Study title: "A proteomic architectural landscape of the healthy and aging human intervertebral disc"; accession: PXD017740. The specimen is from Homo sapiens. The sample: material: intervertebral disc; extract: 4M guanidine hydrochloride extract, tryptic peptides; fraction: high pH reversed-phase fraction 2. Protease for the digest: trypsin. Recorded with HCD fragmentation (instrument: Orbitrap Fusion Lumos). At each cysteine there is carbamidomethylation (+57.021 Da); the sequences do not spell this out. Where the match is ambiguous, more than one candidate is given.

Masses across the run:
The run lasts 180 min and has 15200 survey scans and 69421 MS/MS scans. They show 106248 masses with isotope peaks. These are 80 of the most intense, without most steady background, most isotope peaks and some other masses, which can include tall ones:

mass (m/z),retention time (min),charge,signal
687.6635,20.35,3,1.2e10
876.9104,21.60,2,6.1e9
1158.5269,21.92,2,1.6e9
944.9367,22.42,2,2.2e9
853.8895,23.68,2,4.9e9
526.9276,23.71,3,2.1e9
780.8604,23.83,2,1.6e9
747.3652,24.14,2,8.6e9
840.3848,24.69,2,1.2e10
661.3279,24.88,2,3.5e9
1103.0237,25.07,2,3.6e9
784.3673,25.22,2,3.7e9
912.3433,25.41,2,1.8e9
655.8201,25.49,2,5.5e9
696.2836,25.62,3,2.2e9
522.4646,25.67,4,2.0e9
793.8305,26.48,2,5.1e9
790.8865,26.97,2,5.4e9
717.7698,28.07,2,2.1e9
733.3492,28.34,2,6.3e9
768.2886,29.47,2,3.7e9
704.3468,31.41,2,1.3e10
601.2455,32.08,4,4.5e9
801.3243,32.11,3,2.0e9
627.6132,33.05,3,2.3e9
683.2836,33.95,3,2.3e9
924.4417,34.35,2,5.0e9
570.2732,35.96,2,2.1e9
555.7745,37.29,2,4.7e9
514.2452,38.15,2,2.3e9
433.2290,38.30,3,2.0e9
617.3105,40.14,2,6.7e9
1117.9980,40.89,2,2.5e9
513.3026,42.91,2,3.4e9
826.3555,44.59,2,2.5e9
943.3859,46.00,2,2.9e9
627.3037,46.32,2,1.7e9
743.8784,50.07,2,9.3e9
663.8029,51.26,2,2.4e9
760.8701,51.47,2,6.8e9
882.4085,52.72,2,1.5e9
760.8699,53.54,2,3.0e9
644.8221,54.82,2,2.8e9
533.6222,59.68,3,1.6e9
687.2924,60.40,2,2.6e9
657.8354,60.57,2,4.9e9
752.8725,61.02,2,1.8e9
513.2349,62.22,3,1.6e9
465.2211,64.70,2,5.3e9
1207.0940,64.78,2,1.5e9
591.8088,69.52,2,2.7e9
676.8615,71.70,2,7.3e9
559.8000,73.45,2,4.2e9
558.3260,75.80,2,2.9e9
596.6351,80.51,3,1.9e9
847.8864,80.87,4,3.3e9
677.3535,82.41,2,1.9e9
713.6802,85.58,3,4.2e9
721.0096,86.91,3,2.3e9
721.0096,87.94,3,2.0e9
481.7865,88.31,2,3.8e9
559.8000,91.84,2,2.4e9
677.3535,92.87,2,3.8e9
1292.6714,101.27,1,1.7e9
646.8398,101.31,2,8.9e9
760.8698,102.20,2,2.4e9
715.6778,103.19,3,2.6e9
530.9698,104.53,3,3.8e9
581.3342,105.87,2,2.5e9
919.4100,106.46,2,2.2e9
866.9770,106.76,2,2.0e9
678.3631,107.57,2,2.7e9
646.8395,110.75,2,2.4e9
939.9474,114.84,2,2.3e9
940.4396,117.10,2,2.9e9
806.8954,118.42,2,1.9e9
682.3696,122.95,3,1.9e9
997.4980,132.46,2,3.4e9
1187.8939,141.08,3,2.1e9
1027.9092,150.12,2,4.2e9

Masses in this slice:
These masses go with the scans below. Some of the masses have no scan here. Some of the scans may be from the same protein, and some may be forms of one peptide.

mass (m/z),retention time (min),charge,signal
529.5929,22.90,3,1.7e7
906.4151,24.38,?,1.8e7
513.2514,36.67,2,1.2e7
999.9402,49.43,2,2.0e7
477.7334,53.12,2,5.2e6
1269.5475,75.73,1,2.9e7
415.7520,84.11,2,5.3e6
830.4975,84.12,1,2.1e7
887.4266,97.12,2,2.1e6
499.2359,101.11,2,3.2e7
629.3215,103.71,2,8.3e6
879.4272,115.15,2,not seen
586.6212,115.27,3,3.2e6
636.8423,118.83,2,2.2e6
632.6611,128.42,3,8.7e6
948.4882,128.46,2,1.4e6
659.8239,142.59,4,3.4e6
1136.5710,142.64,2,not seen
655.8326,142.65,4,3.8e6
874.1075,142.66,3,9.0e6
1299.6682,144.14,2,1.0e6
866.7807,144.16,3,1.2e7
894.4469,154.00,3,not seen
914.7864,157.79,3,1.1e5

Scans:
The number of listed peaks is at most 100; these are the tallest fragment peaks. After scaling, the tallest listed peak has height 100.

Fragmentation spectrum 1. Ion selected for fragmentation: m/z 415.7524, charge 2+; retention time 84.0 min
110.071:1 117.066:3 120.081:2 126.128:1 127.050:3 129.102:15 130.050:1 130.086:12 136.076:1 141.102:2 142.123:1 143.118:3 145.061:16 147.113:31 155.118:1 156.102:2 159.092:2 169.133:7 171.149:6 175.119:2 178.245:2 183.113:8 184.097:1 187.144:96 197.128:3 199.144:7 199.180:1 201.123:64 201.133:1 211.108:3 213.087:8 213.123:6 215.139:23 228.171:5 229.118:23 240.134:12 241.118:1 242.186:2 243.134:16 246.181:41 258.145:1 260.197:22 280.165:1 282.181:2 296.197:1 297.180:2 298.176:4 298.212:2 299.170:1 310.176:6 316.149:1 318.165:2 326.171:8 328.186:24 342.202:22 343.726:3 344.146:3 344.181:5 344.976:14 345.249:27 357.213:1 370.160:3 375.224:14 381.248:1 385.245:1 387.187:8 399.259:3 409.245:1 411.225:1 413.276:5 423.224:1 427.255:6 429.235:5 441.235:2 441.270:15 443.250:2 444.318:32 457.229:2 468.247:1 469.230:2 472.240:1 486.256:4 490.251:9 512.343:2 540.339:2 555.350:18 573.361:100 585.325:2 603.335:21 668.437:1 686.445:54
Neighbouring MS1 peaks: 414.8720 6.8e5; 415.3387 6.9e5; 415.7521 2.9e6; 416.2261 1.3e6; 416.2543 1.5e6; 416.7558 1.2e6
Peaks accounted for: a2 at 129.102, y1-NH3 at 130.086, y1 at 147.113, y2-H2O at 228.171, b3-H2O at 240.134, y2 at 246.181, b3 at 258.145, internal VVV at 298.212, internal EVV-H2O at 310.176, internal EVV at 328.186, y3 at 345.249, b4 at 387.187, internal EVVV at 427.255, internal VTEV at 429.235, y4 at 444.318, b5-H2O at 468.247, b5 at 486.256, y5-H2O at 555.350, y5 at 573.361, b6 at 585.325
Top candidate: GVTEVVVK [0.98]

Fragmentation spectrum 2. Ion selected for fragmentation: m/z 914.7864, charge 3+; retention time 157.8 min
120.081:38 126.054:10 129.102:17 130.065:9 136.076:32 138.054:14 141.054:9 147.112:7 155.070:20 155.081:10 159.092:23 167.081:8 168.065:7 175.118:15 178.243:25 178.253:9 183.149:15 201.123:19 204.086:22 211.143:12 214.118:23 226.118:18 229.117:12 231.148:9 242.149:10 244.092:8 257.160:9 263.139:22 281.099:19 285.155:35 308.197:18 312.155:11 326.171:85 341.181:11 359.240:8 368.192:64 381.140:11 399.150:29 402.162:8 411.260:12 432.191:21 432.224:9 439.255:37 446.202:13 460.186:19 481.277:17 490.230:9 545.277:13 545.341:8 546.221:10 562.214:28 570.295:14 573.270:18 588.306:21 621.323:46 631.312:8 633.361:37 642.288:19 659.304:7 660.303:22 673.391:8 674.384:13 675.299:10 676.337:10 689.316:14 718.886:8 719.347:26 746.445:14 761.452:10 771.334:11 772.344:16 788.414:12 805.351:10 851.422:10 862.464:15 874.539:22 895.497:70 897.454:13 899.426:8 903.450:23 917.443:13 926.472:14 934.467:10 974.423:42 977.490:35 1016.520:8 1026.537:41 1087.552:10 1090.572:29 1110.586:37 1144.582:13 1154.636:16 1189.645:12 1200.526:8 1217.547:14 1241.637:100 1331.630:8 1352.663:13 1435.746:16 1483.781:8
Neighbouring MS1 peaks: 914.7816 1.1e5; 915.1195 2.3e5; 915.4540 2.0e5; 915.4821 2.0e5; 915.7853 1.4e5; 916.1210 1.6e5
Peaks accounted for: immonium F at 120.081, y1 at 175.118, b2 at 214.118, a3 at 257.160, b3 at 285.155, y3 at 359.240, b4 at 432.224, y5 at 545.341, y6 at 674.384, y8 at 862.464, y9 at 977.490, y10 at 1090.572, y11 at 1189.645, y13 at 1483.781
Top candidate: [Carbamyl]-AVAFQDCPVDLFFVLDTSESVALR [0.40]

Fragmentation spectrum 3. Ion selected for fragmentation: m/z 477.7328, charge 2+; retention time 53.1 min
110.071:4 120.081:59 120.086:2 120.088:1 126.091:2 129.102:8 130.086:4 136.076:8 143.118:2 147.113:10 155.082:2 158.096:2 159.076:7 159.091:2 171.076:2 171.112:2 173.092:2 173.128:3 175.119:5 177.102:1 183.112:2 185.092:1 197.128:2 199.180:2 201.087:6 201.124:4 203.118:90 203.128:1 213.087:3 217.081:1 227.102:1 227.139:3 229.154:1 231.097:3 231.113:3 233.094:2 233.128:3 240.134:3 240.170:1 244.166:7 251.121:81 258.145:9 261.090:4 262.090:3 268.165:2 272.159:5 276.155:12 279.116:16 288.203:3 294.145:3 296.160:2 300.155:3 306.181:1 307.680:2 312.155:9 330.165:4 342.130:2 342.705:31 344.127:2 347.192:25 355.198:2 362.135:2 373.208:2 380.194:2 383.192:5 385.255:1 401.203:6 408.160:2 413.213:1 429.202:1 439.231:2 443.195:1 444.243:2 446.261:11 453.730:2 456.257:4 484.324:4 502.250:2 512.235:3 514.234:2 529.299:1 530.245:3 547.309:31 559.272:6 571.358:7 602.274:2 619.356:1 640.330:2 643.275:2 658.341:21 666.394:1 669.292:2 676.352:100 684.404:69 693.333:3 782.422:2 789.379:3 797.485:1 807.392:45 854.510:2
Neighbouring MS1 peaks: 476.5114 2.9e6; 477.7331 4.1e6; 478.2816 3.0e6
Peaks accounted for: immonium F at 120.081, y1-H2O at 129.102, y1-NH3 at 130.086, internal VA-CO at 143.118, y1 at 147.113, internal VA at 171.112, internal AE-CO at 173.092, internal TV-CO at 173.128, internal TV-H2O at 183.112, internal AE at 201.087, internal TV at 201.124, internal ET-H2O at 213.087, internal ET at 231.097, internal ME-CO at 233.094, a2 at 251.121, y2-H2O at 258.145, internal ME at 261.090, internal TVA at 272.159, y2 at 276.155, b2 at 279.116, internal VAE at 300.155, y3-NH3 at 330.165, internal MET-H2O at 344.127, y3 at 347.192, internal MET at 362.135, internal ETVA at 401.203, b3 at 408.160, y4 at 446.261, y5-H2O at 529.299, y5 at 547.309, y6-H2O at 658.341, y6 at 676.352, y7-H2O at 789.379, y7 at 807.392
Top candidate: FMETVAEK [0.99]

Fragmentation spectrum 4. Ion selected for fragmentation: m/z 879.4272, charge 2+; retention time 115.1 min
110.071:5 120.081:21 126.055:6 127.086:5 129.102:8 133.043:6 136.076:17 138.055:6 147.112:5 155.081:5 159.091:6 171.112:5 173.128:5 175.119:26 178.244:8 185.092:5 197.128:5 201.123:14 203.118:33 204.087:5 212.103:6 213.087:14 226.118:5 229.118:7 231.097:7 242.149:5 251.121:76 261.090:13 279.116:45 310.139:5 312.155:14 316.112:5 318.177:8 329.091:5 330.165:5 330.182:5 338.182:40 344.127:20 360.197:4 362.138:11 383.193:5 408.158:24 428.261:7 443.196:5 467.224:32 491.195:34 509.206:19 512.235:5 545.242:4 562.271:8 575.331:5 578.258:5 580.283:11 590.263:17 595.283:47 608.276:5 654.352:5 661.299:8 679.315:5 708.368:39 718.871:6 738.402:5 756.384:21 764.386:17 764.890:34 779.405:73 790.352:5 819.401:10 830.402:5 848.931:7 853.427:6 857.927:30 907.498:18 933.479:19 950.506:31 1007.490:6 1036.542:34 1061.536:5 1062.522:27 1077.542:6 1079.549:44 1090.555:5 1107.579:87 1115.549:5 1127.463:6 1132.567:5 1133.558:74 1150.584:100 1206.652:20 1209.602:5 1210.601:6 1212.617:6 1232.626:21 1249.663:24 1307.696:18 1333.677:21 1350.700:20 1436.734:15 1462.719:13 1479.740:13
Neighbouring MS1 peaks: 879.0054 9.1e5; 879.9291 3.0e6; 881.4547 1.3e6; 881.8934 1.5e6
Compared with scan 3, this peptide measures about 803.39 Da heavier. The peaks in common include that scan's b2 and b3. Shifted by that mass: scan 3's y1 to 950.506 (y7 here), y2 to 1079.549 (y8 here), y3 to 1150.584 (y9 here), y4 to 1249.663 (y10 here), y5 to 1350.700 (y11 here).
Peaks accounted for: immonium F at 120.081, immonium Y at 136.076, internal VA at 171.112, internal TV-CO at 173.128, y1 at 175.119, internal TV at 201.123, internal ET-H2O at 213.087, internal ET at 231.097, internal LQ at 242.149, a2 at 251.121, internal ME at 261.090, b2 at 279.116, internal ETV-H2O at 312.155, internal ETV at 330.165, y2 at 338.182, internal MET-H2O at 344.127, internal MET at 362.138, b3 at 408.158, y3 at 467.224, b4-H2O at 491.195, b4 at 509.206, y4-NH3 at 578.258, a5 at 580.283, b5-H2O at 590.263, y4 at 595.283, b5 at 608.276, b6-H2O at 661.299, b6 at 679.315, y5 at 708.368, y6 at 779.405, y7-NH3 at 933.479, y7 at 950.506, y8-H2O at 1061.536, y8-NH3 at 1062.522, y8 at 1079.549, y9-H2O at 1132.567, y9-NH3 at 1133.558, y9 at 1150.584, y10-NH3 at 1232.626, y10 at 1249.663, y11-NH3 at 1333.677, y11 at 1350.700, y12-NH3 at 1462.719, y12 at 1479.740
Top candidate: FMETVAEK[Carbamyl]ALQEYR [0.90]

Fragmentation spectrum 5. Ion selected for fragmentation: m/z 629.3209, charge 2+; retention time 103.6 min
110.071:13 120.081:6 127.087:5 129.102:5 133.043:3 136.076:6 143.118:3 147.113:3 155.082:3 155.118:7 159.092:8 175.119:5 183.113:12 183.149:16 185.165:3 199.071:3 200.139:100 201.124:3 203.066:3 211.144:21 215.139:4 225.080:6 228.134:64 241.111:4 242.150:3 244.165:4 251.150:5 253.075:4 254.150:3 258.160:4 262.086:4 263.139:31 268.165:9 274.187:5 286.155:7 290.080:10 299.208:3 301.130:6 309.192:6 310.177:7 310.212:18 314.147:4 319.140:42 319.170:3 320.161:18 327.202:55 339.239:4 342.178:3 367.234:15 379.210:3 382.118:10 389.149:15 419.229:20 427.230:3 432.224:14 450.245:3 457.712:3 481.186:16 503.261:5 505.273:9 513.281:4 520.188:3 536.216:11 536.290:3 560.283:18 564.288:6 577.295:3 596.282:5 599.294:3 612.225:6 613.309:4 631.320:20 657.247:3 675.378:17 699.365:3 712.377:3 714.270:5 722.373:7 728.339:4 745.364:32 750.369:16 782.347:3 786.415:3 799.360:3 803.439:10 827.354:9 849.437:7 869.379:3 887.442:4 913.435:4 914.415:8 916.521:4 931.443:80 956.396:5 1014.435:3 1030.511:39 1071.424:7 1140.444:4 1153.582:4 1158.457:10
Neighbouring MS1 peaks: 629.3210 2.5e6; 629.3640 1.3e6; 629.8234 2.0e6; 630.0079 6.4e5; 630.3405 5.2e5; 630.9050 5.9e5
Peaks accounted for: immonium H at 110.071, immonium Y at 136.076, immonium W at 159.092, a2 at 200.139, b2 at 228.134, internal GAL at 242.150, internal LH at 251.150, internal VW-CO at 258.160, internal VW at 286.155, a3 at 299.208, y2-H2O at 301.130, b3-H2O at 309.192, b3-NH3 at 310.177, internal NAGA at 314.147, y2 at 319.140, b3 at 327.202, internal GALH at 379.210, y3 at 432.224, y8-NH3++ at 457.712, y4 at 503.261, b4 at 513.281, y5 at 560.283, y6 at 631.320, y7-NH3 at 728.339, y7 at 745.364, y8-NH3 at 914.415, y8 at 931.443, y9 at 1030.511
Top candidate: NLVWNAGALHY [0.99]

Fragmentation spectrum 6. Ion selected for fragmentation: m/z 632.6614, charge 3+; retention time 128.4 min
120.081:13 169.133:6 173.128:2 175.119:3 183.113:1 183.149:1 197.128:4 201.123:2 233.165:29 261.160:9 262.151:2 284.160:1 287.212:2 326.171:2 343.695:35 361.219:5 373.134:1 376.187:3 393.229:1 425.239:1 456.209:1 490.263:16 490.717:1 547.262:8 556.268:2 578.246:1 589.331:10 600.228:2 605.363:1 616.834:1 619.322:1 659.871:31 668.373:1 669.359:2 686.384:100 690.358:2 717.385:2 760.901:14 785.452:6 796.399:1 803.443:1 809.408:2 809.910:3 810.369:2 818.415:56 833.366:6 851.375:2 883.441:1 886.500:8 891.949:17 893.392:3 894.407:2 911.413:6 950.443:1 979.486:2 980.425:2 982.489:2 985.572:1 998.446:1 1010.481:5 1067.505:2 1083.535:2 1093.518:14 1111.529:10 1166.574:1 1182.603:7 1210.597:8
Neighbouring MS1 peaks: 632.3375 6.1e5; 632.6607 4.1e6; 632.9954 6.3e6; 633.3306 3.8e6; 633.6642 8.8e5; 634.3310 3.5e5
Peaks accounted for: immonium F at 120.081, internal VP-CO at 169.133, internal TV-CO at 173.128, y1 at 175.119, internal TV-H2O at 183.113, internal VP at 197.128, internal TV at 201.123, a2 at 233.165, b2 at 261.160, y2 at 262.151, internal PVE at 326.171, y6++ at 343.695, y3 at 361.219, b3 at 376.187, y7++ at 393.229, internal VPVE at 425.239, y4 at 490.263, y5 at 589.331, b5 at 600.228, y6-H2O at 668.373, y6-NH3 at 669.359, y6 at 686.384, y13++ at 717.385, y14++ at 760.901, y7 at 785.452, y15-H2O++ at 809.408, y15-H2O++ M+1 at 809.910, b7 at 810.369, y15++ at 818.415, y16-NH3++ at 883.441, y8 at 886.500, y16++ at 891.949, b8 at 911.413, a9 at 982.489, y9 at 985.572, b9 at 1010.481, a10 at 1083.535, b10-H2O at 1093.518, b10 at 1111.529, a11 at 1182.603, b11 at 1210.597
Top candidate: LFDSDPITVTVPVEVSR with a sodium ion in place of a proton (+21.982 Da) (unlocalised) [0.90]

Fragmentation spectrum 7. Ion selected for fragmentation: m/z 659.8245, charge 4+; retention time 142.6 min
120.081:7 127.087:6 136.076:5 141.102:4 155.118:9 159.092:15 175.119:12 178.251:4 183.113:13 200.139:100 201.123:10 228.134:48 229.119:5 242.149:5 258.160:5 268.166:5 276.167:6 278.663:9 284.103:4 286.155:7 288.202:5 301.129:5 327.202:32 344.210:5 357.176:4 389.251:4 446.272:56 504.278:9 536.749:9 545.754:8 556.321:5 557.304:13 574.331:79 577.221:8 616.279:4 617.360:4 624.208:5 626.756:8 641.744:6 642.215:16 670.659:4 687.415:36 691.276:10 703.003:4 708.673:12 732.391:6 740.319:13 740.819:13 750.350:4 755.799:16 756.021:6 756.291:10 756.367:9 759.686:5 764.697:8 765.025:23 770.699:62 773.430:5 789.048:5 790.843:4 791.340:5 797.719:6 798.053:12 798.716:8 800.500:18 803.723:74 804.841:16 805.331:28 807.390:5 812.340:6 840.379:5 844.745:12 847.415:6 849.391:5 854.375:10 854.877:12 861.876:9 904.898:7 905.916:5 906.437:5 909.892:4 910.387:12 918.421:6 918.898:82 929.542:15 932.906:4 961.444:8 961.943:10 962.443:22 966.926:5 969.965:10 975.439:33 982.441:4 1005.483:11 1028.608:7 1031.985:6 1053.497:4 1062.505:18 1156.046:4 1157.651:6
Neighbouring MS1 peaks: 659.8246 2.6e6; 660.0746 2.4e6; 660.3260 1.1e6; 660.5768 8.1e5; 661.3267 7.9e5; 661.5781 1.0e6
Peaks accounted for: immonium Y at 136.076, immonium W at 159.092, y1 at 175.119, a2 at 200.139, internal EV-CO at 201.123, b2 at 228.134, internal EV at 229.119, internal IQ at 242.149, internal VW-CO at 258.160, y2 at 276.167, y5-H2O++ at 278.663, internal VW at 286.155, internal WN at 301.129, b3 at 327.202, y6++ at 344.210, y3 at 389.251, y4 at 446.272, y5-H2O at 556.321, y5-NH3 at 557.304, y5 at 574.331, y18+++ at 670.659, y6 at 687.415, y19+++ at 708.673, b13++ at 740.319, b13++ M+1 at 740.819, y20+++ at 770.699, y7 at 800.500, y21+++ at 803.723, b14++ at 804.841, y14++ at 849.391, b15++ at 854.375, b15++ M+1 at 854.877, b16-H2O++ at 909.892, b16-NH3++ at 910.387, b16++ at 918.898, y8 at 929.542, y17-NH3++ at 961.444, y17-NH3++ M+1 at 961.943, y17-NH3++ M+2 at 962.443, b17-NH3++ at 966.926, y17++ at 969.965, b17++ at 975.439, y18++ at 1005.483, y9 at 1028.608, b18++ at 1031.985, y19-H2O++ at 1053.497, y19++ at 1062.505, y10 at 1157.651
Top candidate: NLVWNAGALHYSDEVEIIQGLTR + a calcium ion in place of two protons (+37.947 Da) (site open) [0.90]

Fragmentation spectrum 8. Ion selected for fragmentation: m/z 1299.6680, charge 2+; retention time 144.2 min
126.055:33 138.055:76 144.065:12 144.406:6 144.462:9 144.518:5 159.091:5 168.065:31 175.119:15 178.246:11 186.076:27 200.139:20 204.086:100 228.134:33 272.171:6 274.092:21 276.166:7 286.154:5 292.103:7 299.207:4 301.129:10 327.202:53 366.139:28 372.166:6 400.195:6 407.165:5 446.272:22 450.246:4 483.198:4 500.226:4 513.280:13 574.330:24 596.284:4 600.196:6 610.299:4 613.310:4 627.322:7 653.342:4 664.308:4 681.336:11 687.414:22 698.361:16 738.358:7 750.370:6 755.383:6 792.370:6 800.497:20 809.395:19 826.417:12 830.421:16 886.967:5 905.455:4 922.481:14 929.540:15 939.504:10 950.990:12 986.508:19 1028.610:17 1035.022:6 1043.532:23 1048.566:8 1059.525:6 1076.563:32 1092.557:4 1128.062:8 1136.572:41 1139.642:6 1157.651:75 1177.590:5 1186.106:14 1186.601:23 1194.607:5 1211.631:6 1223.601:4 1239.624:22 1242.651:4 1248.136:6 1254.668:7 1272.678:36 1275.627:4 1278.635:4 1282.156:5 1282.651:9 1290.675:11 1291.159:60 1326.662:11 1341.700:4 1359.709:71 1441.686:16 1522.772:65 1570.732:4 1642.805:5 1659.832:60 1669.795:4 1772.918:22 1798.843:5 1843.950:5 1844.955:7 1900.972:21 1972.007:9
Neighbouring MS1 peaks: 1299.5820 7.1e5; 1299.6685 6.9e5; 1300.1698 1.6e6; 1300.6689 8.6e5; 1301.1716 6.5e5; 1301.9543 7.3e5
Compared with scan 7, the neutral mass is about 37.95 Da lighter. Shared peaks include that scan's y2, y4, y5, y6, y7, y8, y9 and y10. Moved by the same mass, divided by the ion's charge: that scan's y14++ to 830.421, y17++ to 950.990, y18++ to 986.508, y19++ to 1043.532.
Peaks accounted for: immonium W at 159.091, y1 at 175.119, a2 at 200.139, b2 at 228.134, y2 at 276.166, internal VW at 286.154, a3 at 299.207, internal WN at 301.129, b3 at 327.202, internal WNA at 372.166, internal VWN at 400.195, y4 at 446.272, b4 at 513.280, y5 at 574.330, b5-NH3 at 610.299, b5 at 627.322, b6-NH3 at 681.336, y6 at 687.414, b6 at 698.361, b7-NH3 at 738.358, b7 at 755.383, y7 at 800.497, b8-NH3 at 809.395, b8 at 826.417, y14++ at 830.421, y15++ at 886.967, y16++ at 922.481, y8 at 929.540, b9 at 939.504, y17++ at 950.990, y18++ at 986.508, y9 at 1028.610, y19-NH3++ at 1035.022, y19++ at 1043.532, a10 at 1048.566, b10 at 1076.563, y20-NH3++ at 1128.062, y20++ at 1136.572, y10-H2O at 1139.642, y10 at 1157.651, y21-NH3++ at 1177.590, y21++ at 1186.106, y21++ M+1 at 1186.601, a11 at 1211.631, b11 at 1239.624, y22++ at 1242.651, y11-H2O at 1254.668, y11 at 1272.678, precursor-NH3++ at 1291.159, b12 at 1326.662, y12-H2O at 1341.700, y12 at 1359.709, b13 at 1441.686, y13 at 1522.772, b14 at 1570.732, y14-NH3 at 1642.805, y14 at 1659.832, b15 at 1669.795, y15 at 1772.918, b16 at 1798.843, y16 at 1843.950, y16 M+1 at 1844.955, y17 at 1900.972, y18 at 1972.007
Top candidate: NLVWNAGALHYSDEVEIIQGLTR [0.99]

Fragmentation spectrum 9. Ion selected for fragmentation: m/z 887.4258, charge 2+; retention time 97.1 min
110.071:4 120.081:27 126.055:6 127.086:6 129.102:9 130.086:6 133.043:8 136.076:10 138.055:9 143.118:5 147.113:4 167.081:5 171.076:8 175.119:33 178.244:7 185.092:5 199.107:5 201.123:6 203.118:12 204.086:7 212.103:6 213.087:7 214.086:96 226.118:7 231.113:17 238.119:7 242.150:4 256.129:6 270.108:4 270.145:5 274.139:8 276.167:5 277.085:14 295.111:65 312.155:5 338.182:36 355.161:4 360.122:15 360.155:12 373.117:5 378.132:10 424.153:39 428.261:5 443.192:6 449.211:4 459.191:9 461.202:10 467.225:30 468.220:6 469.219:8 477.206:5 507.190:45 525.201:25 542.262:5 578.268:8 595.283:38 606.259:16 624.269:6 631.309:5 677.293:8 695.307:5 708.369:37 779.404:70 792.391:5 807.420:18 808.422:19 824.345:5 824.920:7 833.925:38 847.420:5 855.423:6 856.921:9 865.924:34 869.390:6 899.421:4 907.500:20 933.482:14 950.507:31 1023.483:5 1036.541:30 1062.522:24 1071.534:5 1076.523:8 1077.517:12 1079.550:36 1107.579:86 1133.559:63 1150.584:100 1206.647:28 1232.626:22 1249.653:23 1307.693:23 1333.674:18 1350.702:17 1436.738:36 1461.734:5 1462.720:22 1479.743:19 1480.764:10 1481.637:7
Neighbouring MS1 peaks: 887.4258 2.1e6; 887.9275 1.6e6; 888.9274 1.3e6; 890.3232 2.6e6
Against scan 4, this peptide measures about 16.00 Da heavier. Shared peaks include that scan's y5, y6, y7, y8, y9, y10, y11 and y12. Moved by the same mass: scan 4's b2 to 295.111, b3 to 424.153, b4 to 525.201, b5 to 624.269, b6 to 695.307.
Peaks accounted for: immonium F at 120.081, immonium Y at 136.076, y1 at 175.119, internal TV at 201.123, b2-CH4SO at 231.113, internal LQ at 242.150, internal M[Oxidation]E at 277.085, b2 at 295.111, y2 at 338.182, internal M[Oxidation]ET-H2O at 360.122, b3-CH4SO at 360.155, internal M[Oxidation]ET at 378.132, b3 at 424.153, y3-H2O at 449.211, b4-CH4SO at 461.202, y3 at 467.225, b4-H2O at 507.190, b4 at 525.201, y4 at 595.283, b5-H2O at 606.259, b5 at 624.269, b6-CH4SO at 631.309, b6-H2O at 677.293, b6 at 695.307, y5 at 708.369, y6 at 779.404, b7 at 824.345, precursor-CH4SO++ at 855.423, y7-NH3 at 933.482, y7 at 950.507, y8-NH3 at 1062.522, y8 at 1079.550, y9-NH3 at 1133.559, y9 at 1150.584, y10-NH3 at 1232.626, y10 at 1249.653, y11-NH3 at 1333.674, y11 at 1350.702, y12-H2O at 1461.734, y12-NH3 at 1462.720, y12 at 1479.743
Top candidate: FM[Oxidation]ETVAEK[Carbamyl]ALQEYR [0.90]

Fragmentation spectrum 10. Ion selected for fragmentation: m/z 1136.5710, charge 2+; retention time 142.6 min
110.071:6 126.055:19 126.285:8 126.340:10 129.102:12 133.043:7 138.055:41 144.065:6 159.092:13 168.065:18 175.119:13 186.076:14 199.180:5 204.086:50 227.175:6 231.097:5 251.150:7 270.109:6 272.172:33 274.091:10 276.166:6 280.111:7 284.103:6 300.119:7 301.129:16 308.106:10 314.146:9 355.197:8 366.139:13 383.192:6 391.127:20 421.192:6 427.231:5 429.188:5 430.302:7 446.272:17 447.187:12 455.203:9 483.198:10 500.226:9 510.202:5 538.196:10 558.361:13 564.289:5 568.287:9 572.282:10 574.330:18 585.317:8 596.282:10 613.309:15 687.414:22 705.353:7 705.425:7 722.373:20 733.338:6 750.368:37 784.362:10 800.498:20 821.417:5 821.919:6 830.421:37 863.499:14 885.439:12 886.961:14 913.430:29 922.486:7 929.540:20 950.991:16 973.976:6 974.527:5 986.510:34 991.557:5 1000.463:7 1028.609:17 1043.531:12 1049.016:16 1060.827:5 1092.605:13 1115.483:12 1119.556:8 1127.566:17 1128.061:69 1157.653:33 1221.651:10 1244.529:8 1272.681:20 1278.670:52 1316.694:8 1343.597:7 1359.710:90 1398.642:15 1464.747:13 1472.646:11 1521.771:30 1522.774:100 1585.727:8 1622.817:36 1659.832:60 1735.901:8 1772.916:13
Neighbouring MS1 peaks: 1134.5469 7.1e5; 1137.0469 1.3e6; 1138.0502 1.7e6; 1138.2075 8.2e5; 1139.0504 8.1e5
Relative to scan 8, this peptide measures about 326.19 Da lighter. Recurring here: scan 8's y14, y14++, y15, y15++, y16++, y17++, y18++ and y19++. Shifted by that mass: scan 8's b5 to 301.129 (b2 here), b7 to 429.188 (b4 here), b8 to 500.226 (b5 here), b9 to 613.309 (b6 here), b10 to 750.368 (b7 here).
Peaks accounted for: immonium H at 110.071, immonium W at 159.092, y1 at 175.119, internal II-CO at 199.180, internal II at 227.175, internal LH at 251.150, y2 at 276.166, b2-NH3 at 284.103, b2 at 301.129, internal NAGA at 314.146, b4 at 429.188, y4 at 446.272, b5-NH3 at 483.198, b5 at 500.226, y5 at 574.330, a6 at 585.317, b6-NH3 at 596.282, b6 at 613.309, y6 at 687.414, a7 at 722.373, b7-NH3 at 733.338, b7 at 750.368, b14-H2O++ at 784.362, y7 at 800.498, y14-H2O++ at 821.417, y14-H2O++ M+1 at 821.919, y14++ at 830.421, a8 at 885.439, y15++ at 886.961, b8 at 913.430, y16++ at 922.486, y8 at 929.540, y17++ at 950.991, y18++ at 986.510, b9 at 1000.463, y9 at 1028.609, y19++ at 1043.531, b10 at 1115.483, precursor-H2O++ at 1127.566, precursor-NH3++ at 1128.061, y10 at 1157.653, b11 at 1244.529, y11 at 1272.681, b12 at 1343.597, y12 at 1359.710, b13 at 1472.646, y13 at 1522.774, b14 at 1585.727, y14 at 1659.832, y15 at 1772.916
Top candidate: WNAGALHYSDEVEIIQGLTR [0.99]

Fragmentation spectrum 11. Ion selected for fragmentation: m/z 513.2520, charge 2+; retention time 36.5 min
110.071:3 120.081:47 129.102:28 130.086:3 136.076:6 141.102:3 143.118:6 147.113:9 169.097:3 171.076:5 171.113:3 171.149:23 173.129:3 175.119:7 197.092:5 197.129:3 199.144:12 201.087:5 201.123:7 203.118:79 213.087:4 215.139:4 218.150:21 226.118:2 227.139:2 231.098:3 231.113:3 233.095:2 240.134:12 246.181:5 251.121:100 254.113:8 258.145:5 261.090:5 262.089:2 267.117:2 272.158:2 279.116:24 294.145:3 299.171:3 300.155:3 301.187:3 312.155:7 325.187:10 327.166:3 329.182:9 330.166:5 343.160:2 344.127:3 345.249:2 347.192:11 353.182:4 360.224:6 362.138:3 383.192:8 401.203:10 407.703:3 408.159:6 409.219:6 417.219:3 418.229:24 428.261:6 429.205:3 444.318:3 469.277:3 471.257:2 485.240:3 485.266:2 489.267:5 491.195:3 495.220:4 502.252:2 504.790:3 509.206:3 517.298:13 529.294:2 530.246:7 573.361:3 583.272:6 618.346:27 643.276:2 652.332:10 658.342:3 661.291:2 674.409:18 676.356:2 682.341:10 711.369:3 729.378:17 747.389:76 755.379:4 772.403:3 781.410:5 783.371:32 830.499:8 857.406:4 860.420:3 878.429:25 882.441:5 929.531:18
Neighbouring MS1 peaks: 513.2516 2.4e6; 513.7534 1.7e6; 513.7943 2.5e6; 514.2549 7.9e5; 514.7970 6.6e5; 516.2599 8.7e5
Against scan 3, the neutral mass is about 71.04 Da heavier. Shared peaks include scan 3's b2 and b3. Shifted by that mass: scan 3's y1 to 218.150 (y2 here), y2 to 347.192 (y3 here), y3 to 418.229 (y4 here), y4 to 517.298 (y5 here), y5 to 618.346 (y6 here).
Peaks accounted for: immonium F at 120.081, internal VA-CO at 143.118, internal VA at 171.113, internal AE at 201.087, y2-NH3 at 201.123, internal ET-H2O at 213.087, y2 at 218.150, internal ET at 231.098, internal ME-CO at 233.095, internal EK-H2O at 240.134, a2 at 251.121, internal EK at 258.145, internal ME at 261.090, internal TVA at 272.158, b2 at 279.116, internal VAE at 300.155, y3-H2O at 329.182, y3-NH3 at 330.166, internal MET-H2O at 344.127, y3 at 347.192, internal MET at 362.138, y4-NH3 at 401.203, b3 at 408.159, y4 at 418.229, b4-H2O at 491.195, b4 at 509.206, y5 at 517.298, y6 at 618.346, y7-H2O at 729.378, y7 at 747.389, y8-H2O at 860.420, y8 at 878.429
Top candidate: FMETVAEKA [0.99]

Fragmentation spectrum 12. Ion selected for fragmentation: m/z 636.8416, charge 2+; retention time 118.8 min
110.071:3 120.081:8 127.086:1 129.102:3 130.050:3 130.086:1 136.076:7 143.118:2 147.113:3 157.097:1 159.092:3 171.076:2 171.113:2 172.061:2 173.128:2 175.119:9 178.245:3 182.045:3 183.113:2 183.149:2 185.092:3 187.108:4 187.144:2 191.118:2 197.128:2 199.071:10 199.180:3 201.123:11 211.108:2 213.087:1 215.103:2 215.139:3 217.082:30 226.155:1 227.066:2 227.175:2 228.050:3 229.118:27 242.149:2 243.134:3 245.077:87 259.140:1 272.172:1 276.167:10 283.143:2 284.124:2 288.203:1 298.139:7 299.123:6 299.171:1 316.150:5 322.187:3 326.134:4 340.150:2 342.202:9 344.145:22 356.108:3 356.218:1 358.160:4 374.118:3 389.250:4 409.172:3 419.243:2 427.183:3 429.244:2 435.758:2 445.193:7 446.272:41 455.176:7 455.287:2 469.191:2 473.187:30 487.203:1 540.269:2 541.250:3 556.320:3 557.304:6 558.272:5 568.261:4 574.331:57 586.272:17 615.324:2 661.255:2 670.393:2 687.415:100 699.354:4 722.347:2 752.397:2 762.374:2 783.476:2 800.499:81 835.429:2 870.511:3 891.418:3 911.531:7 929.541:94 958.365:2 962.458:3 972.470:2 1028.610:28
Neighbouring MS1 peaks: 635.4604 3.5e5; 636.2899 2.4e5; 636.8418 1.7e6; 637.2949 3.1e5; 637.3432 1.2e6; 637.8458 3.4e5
Relative to scan 10, this peptide measures about 999.46 Da lighter. Shared peaks include that scan's y1, y2, y4, y5, y6, y7, y8 and y9. Shifted by that mass: scan 10's b11 to 245.077 (b2 here), b12 to 344.145 (b3 here), b13 to 473.187 (b4 here), b14 to 586.272 (b5 here).
Peaks accounted for: internal GL-CO at 143.118, internal GL at 171.113, y1 at 175.119, internal LT-CO at 187.144, internal LT-H2O at 197.128, internal II-CO at 199.180, internal EV-CO at 201.123, internal EV-H2O at 211.108, internal LT at 215.139, a2 at 217.082, b2-H2O at 227.066, internal II at 227.175, internal EV at 229.118, internal IQ at 242.149, internal EI at 243.134, b2 at 245.077, y2-NH3 at 259.140, y2 at 276.167, internal IQG at 299.171, a3 at 316.150, b3-H2O at 326.134, internal EVE-H2O at 340.150, internal VEI at 342.202, b3 at 344.145, internal EII at 356.218, internal EVE at 358.160, y3 at 389.250, y4-NH3 at 429.244, a4 at 445.193, y4 at 446.272, b4-H2O at 455.176, internal VEII at 455.287, b4 at 473.187, y5-H2O at 556.320, y5-NH3 at 557.304, b5-H2O at 568.261, y5 at 574.331, b5 at 586.272, y6-NH3 at 670.393, y6 at 687.415, b6 at 699.354, y7-NH3 at 783.476, y7 at 800.499, y8-H2O at 911.531, y8 at 929.541, y9 at 1028.610
Top candidate: DEVEIIQGLTR [0.99]

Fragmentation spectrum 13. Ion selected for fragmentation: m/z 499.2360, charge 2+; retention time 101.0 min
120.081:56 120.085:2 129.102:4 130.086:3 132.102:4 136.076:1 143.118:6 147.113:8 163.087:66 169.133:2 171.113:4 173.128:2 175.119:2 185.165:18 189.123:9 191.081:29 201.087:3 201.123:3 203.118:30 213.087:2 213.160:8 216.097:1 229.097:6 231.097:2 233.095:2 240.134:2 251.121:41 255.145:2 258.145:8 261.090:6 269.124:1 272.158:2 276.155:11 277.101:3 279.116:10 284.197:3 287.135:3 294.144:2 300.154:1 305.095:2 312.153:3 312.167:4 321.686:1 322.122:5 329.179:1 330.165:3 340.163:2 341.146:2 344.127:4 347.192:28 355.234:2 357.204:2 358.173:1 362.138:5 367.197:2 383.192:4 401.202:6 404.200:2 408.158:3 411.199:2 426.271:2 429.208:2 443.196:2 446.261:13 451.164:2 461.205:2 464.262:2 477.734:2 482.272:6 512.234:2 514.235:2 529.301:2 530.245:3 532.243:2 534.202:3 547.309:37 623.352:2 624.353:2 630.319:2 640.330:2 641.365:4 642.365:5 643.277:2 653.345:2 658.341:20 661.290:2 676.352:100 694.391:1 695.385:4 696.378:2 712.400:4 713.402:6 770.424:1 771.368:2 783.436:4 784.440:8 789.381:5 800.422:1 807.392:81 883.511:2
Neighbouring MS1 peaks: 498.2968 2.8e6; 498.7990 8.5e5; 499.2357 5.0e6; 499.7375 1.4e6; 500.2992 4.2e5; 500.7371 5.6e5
Against scan 3, this peptide measures about 43.01 Da heavier. Shared peaks include that scan's y1, y2, y3, y4, y5, y6 and y7. Moved by the same mass: scan 3's b2 to 322.122, b3 to 451.164.
Peaks accounted for: immonium F at 120.081, y1-H2O at 129.102, y1-NH3 at 130.086, internal VA-CO at 143.118, y1 at 147.113, a1 at 163.087, internal VA at 171.113, internal TV-CO at 173.128, b1 at 191.081, internal AE at 201.087, internal TV at 201.123, internal ET-H2O at 213.087, internal ET at 231.097, internal ME-CO at 233.095, y2-H2O at 258.145, internal ME at 261.090, internal TVA at 272.158, y2 at 276.155, internal VAE at 300.154, b2 at 322.122, y3-H2O at 329.179, y3-NH3 at 330.165, internal MET-H2O at 344.127, y3 at 347.192, internal MET at 362.138, internal ETVA at 401.202, y7++ at 404.200, y4 at 446.261, b3 at 451.164, internal METV at 461.205, y5-H2O at 529.301, b4-H2O at 534.202, y5 at 547.309, y6-H2O at 658.341, y6 at 676.352, y7-H2O at 789.381, y7 at 807.392
Top candidate: [Carbamyl]-FMETVAEK [0.85]

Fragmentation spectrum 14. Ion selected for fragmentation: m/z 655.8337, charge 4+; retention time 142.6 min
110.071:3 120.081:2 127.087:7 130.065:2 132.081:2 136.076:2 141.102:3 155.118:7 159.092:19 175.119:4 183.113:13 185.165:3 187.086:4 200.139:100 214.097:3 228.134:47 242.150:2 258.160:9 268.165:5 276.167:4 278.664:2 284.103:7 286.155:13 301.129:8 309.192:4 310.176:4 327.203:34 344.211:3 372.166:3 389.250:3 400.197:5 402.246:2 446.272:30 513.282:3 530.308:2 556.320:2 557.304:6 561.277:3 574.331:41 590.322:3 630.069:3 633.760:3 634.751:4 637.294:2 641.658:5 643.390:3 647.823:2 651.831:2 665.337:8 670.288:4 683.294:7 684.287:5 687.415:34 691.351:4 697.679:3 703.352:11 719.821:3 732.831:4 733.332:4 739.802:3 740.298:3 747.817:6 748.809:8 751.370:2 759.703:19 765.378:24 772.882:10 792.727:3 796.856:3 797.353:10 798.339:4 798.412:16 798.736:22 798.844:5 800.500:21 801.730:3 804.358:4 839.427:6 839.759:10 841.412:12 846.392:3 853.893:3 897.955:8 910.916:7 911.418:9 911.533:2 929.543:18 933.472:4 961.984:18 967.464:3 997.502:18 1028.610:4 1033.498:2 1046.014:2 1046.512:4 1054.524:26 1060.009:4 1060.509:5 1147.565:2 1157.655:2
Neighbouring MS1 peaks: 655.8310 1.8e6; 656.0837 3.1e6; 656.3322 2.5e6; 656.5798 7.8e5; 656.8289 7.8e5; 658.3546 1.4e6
Compared with scan 8, the neutral mass is about 21.98 Da heavier. Shared peaks include scan 8's y1, y2, y4, y5, y6, y7, y8 and y9. Shifted by that mass, divided by the ion's charge: scan 8's y14++ to 841.412, y15++ to 897.955, y16++ to 933.472, y17++ to 961.984, y18++ to 997.502.
Peaks accounted for: immonium H at 110.071, immonium Y at 136.076, immonium W at 159.092, y1 at 175.119, a2 at 200.139, b2 at 228.134, internal IQ at 242.150, internal VW-CO at 258.160, y2 at 276.167, y5-H2O++ at 278.664, internal VW at 286.155, internal WN at 301.129, b3-H2O at 309.192, b3-NH3 at 310.176, b3 at 327.203, y6++ at 344.211, internal WNA at 372.166, y3 at 389.250, internal VWN at 400.197, y4 at 446.272, b4 at 513.282, y5-H2O at 556.320, y5-NH3 at 557.304, y14+++ at 561.277, y5 at 574.331, y10++ at 590.322, y17+++ at 641.658, y18+++ at 665.337, y6 at 687.415, y12++ at 691.351, y19+++ at 703.352, y20+++ at 765.378, y13++ at 772.882, b14++ at 796.856, y7 at 800.500, y14++ at 841.412, b15++ at 846.392, y15++ at 897.955, b16++ at 910.916, b16++ M+1 at 911.418, y8-H2O at 911.533, y8 at 929.543, y16++ at 933.472, y17++ at 961.984, b17++ at 967.464, y18++ at 997.502, y9 at 1028.610, y19-NH3++ at 1046.014, y19-NH3++ M+1 at 1046.512, y19++ at 1054.524, y20++ at 1147.565
Top candidate: NLVWNAGALHYSDEVEIIQGLTR with a sodium ion in place of a proton (+21.982 Da) (unlocalised) [0.90]

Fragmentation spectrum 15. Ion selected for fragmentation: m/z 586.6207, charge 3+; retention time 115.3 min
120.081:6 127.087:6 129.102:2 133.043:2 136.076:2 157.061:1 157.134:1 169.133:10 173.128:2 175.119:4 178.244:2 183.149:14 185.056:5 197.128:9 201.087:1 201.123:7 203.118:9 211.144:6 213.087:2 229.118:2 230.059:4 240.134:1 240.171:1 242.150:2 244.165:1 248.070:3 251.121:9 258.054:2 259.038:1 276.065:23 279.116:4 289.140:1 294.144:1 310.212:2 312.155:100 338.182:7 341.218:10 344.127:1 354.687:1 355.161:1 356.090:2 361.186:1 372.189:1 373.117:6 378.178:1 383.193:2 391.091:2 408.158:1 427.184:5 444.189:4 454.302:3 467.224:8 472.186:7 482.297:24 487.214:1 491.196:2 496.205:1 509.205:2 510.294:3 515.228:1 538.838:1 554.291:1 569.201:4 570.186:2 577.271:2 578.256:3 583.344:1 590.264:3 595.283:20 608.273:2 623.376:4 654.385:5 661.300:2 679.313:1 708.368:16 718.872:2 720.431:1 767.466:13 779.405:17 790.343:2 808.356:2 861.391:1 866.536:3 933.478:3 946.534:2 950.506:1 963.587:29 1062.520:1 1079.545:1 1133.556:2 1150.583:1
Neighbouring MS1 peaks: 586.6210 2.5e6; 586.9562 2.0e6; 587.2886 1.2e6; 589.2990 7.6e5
The same neutral mass as scan 4, in a different charge state and at about the same time. Recurring here: that scan's y2, y3, y4, y5, y6, y7, y8 and y9.
Peaks accounted for: immonium F at 120.081, immonium Y at 136.076, y1 at 175.119, a2 at 251.121, b2 at 279.116, y4-H2O++ at 289.140, y2 at 338.182, y5++ at 354.687, internal AEK[Carbamyl] at 372.189, b3 at 408.158, y3 at 467.224, b4-H2O at 491.196, b4 at 509.205, y4-H2O at 577.271, y4-NH3 at 578.256, b5-H2O at 590.264, y4 at 595.283, b5 at 608.273, b6-H2O at 661.300, b6 at 679.313, y5 at 708.368, y6 at 779.405, b7-H2O at 790.343, b7 at 808.356, y7-NH3 at 933.478, y7 at 950.506, y8-NH3 at 1062.520, y8 at 1079.545, y9-NH3 at 1133.556, y9 at 1150.583
Top candidate: FMETVAEK[Carbamyl]ALQEYR [0.90]

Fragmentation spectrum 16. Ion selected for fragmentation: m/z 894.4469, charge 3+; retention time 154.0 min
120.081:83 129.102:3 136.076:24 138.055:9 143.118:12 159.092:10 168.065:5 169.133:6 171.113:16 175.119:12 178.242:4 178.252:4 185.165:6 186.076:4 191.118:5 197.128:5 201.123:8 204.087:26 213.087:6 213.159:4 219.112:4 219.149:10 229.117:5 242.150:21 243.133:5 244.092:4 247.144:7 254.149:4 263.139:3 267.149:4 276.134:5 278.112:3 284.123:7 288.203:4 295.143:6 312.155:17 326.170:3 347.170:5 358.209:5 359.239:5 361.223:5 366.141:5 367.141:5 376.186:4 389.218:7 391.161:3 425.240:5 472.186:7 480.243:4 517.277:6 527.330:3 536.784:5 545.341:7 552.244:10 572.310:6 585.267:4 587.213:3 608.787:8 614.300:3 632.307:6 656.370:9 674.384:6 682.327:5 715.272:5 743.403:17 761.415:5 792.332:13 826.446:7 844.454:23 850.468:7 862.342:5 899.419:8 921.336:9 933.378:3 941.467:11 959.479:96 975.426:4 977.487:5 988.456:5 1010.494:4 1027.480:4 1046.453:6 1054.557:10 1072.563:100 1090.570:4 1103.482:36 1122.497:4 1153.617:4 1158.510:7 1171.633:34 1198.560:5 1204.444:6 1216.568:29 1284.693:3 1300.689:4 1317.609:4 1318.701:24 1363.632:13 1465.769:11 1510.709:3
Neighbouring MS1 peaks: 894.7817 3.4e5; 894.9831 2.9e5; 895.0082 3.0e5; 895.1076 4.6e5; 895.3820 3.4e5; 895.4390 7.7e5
Peaks accounted for: -
Top candidate: no confident match

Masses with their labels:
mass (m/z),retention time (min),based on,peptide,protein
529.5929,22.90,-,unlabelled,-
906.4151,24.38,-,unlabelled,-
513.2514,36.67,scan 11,FMETVAEKA,CLU
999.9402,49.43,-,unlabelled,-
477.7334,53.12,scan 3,FMETVAEK,CLU
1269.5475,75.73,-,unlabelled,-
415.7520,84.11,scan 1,GVTEVVVK,CLU
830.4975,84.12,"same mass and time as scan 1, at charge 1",GVTEVVVK,CLU
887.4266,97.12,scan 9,FM[Oxidation]ETVAEK[Carbamyl]ALQEYR,CLU
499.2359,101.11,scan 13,[Carbamyl]-FMETVAEK,CLU
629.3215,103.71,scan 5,NLVWNAGALHY,COL6A1
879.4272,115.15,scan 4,FMETVAEK[Carbamyl]ALQEYR,CLU
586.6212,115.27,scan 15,FMETVAEK[Carbamyl]ALQEYR,CLU
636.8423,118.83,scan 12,DEVEIIQGLTR,COL6A1
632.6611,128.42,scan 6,"LFDSDPITVTVPVEVSR and a sodium ion in place of a proton (+21.982 Da), position not fixed by the fragments",CLU
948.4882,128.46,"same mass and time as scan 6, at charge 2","LFDSDPITVTVPVEVSR and a sodium ion in place of a proton (+21.982 Da), position not fixed by the fragments",CLU
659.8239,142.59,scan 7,NLVWNAGALHYSDEVEIIQGLTR + a calcium ion in place of two protons (+37.947 Da) (site open),COL6A1
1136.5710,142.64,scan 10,WNAGALHYSDEVEIIQGLTR,COL6A1
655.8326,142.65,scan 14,"NLVWNAGALHYSDEVEIIQGLTR, carrying a sodium ion in place of a proton (+21.982 Da) at an undetermined site",COL6A1
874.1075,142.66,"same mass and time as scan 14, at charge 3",NLVWNAGALHYSDEVEIIQGLTR with a sodium ion in place of a proton (+21.982 Da) (unlocalised),COL6A1
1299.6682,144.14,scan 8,NLVWNAGALHYSDEVEIIQGLTR,COL6A1
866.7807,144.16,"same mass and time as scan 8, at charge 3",NLVWNAGALHYSDEVEIIQGLTR,COL6A1
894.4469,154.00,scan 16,unlabelled,-
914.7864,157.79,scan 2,[Carbamyl]-AVAFQDCPVDLFFVLDTSESVALR (only a guess),"COL6A1, if the peptide is right"

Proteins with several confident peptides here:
- Scans 1, 3, 4, 6, 9, 11, 13 and 15: 5 peptides of Clusterin (CLU, P10909). These scans cover residues 401-425 and 430-443 of its 449 residues.
- Scans 5, 7, 8, 10, 12 and 14: 4 peptides of Collagen alpha-1(VI) chain (COL6A1, P12109). These scans cover residues 83-105 of its 1028 residues. Scan 2 may belong here too.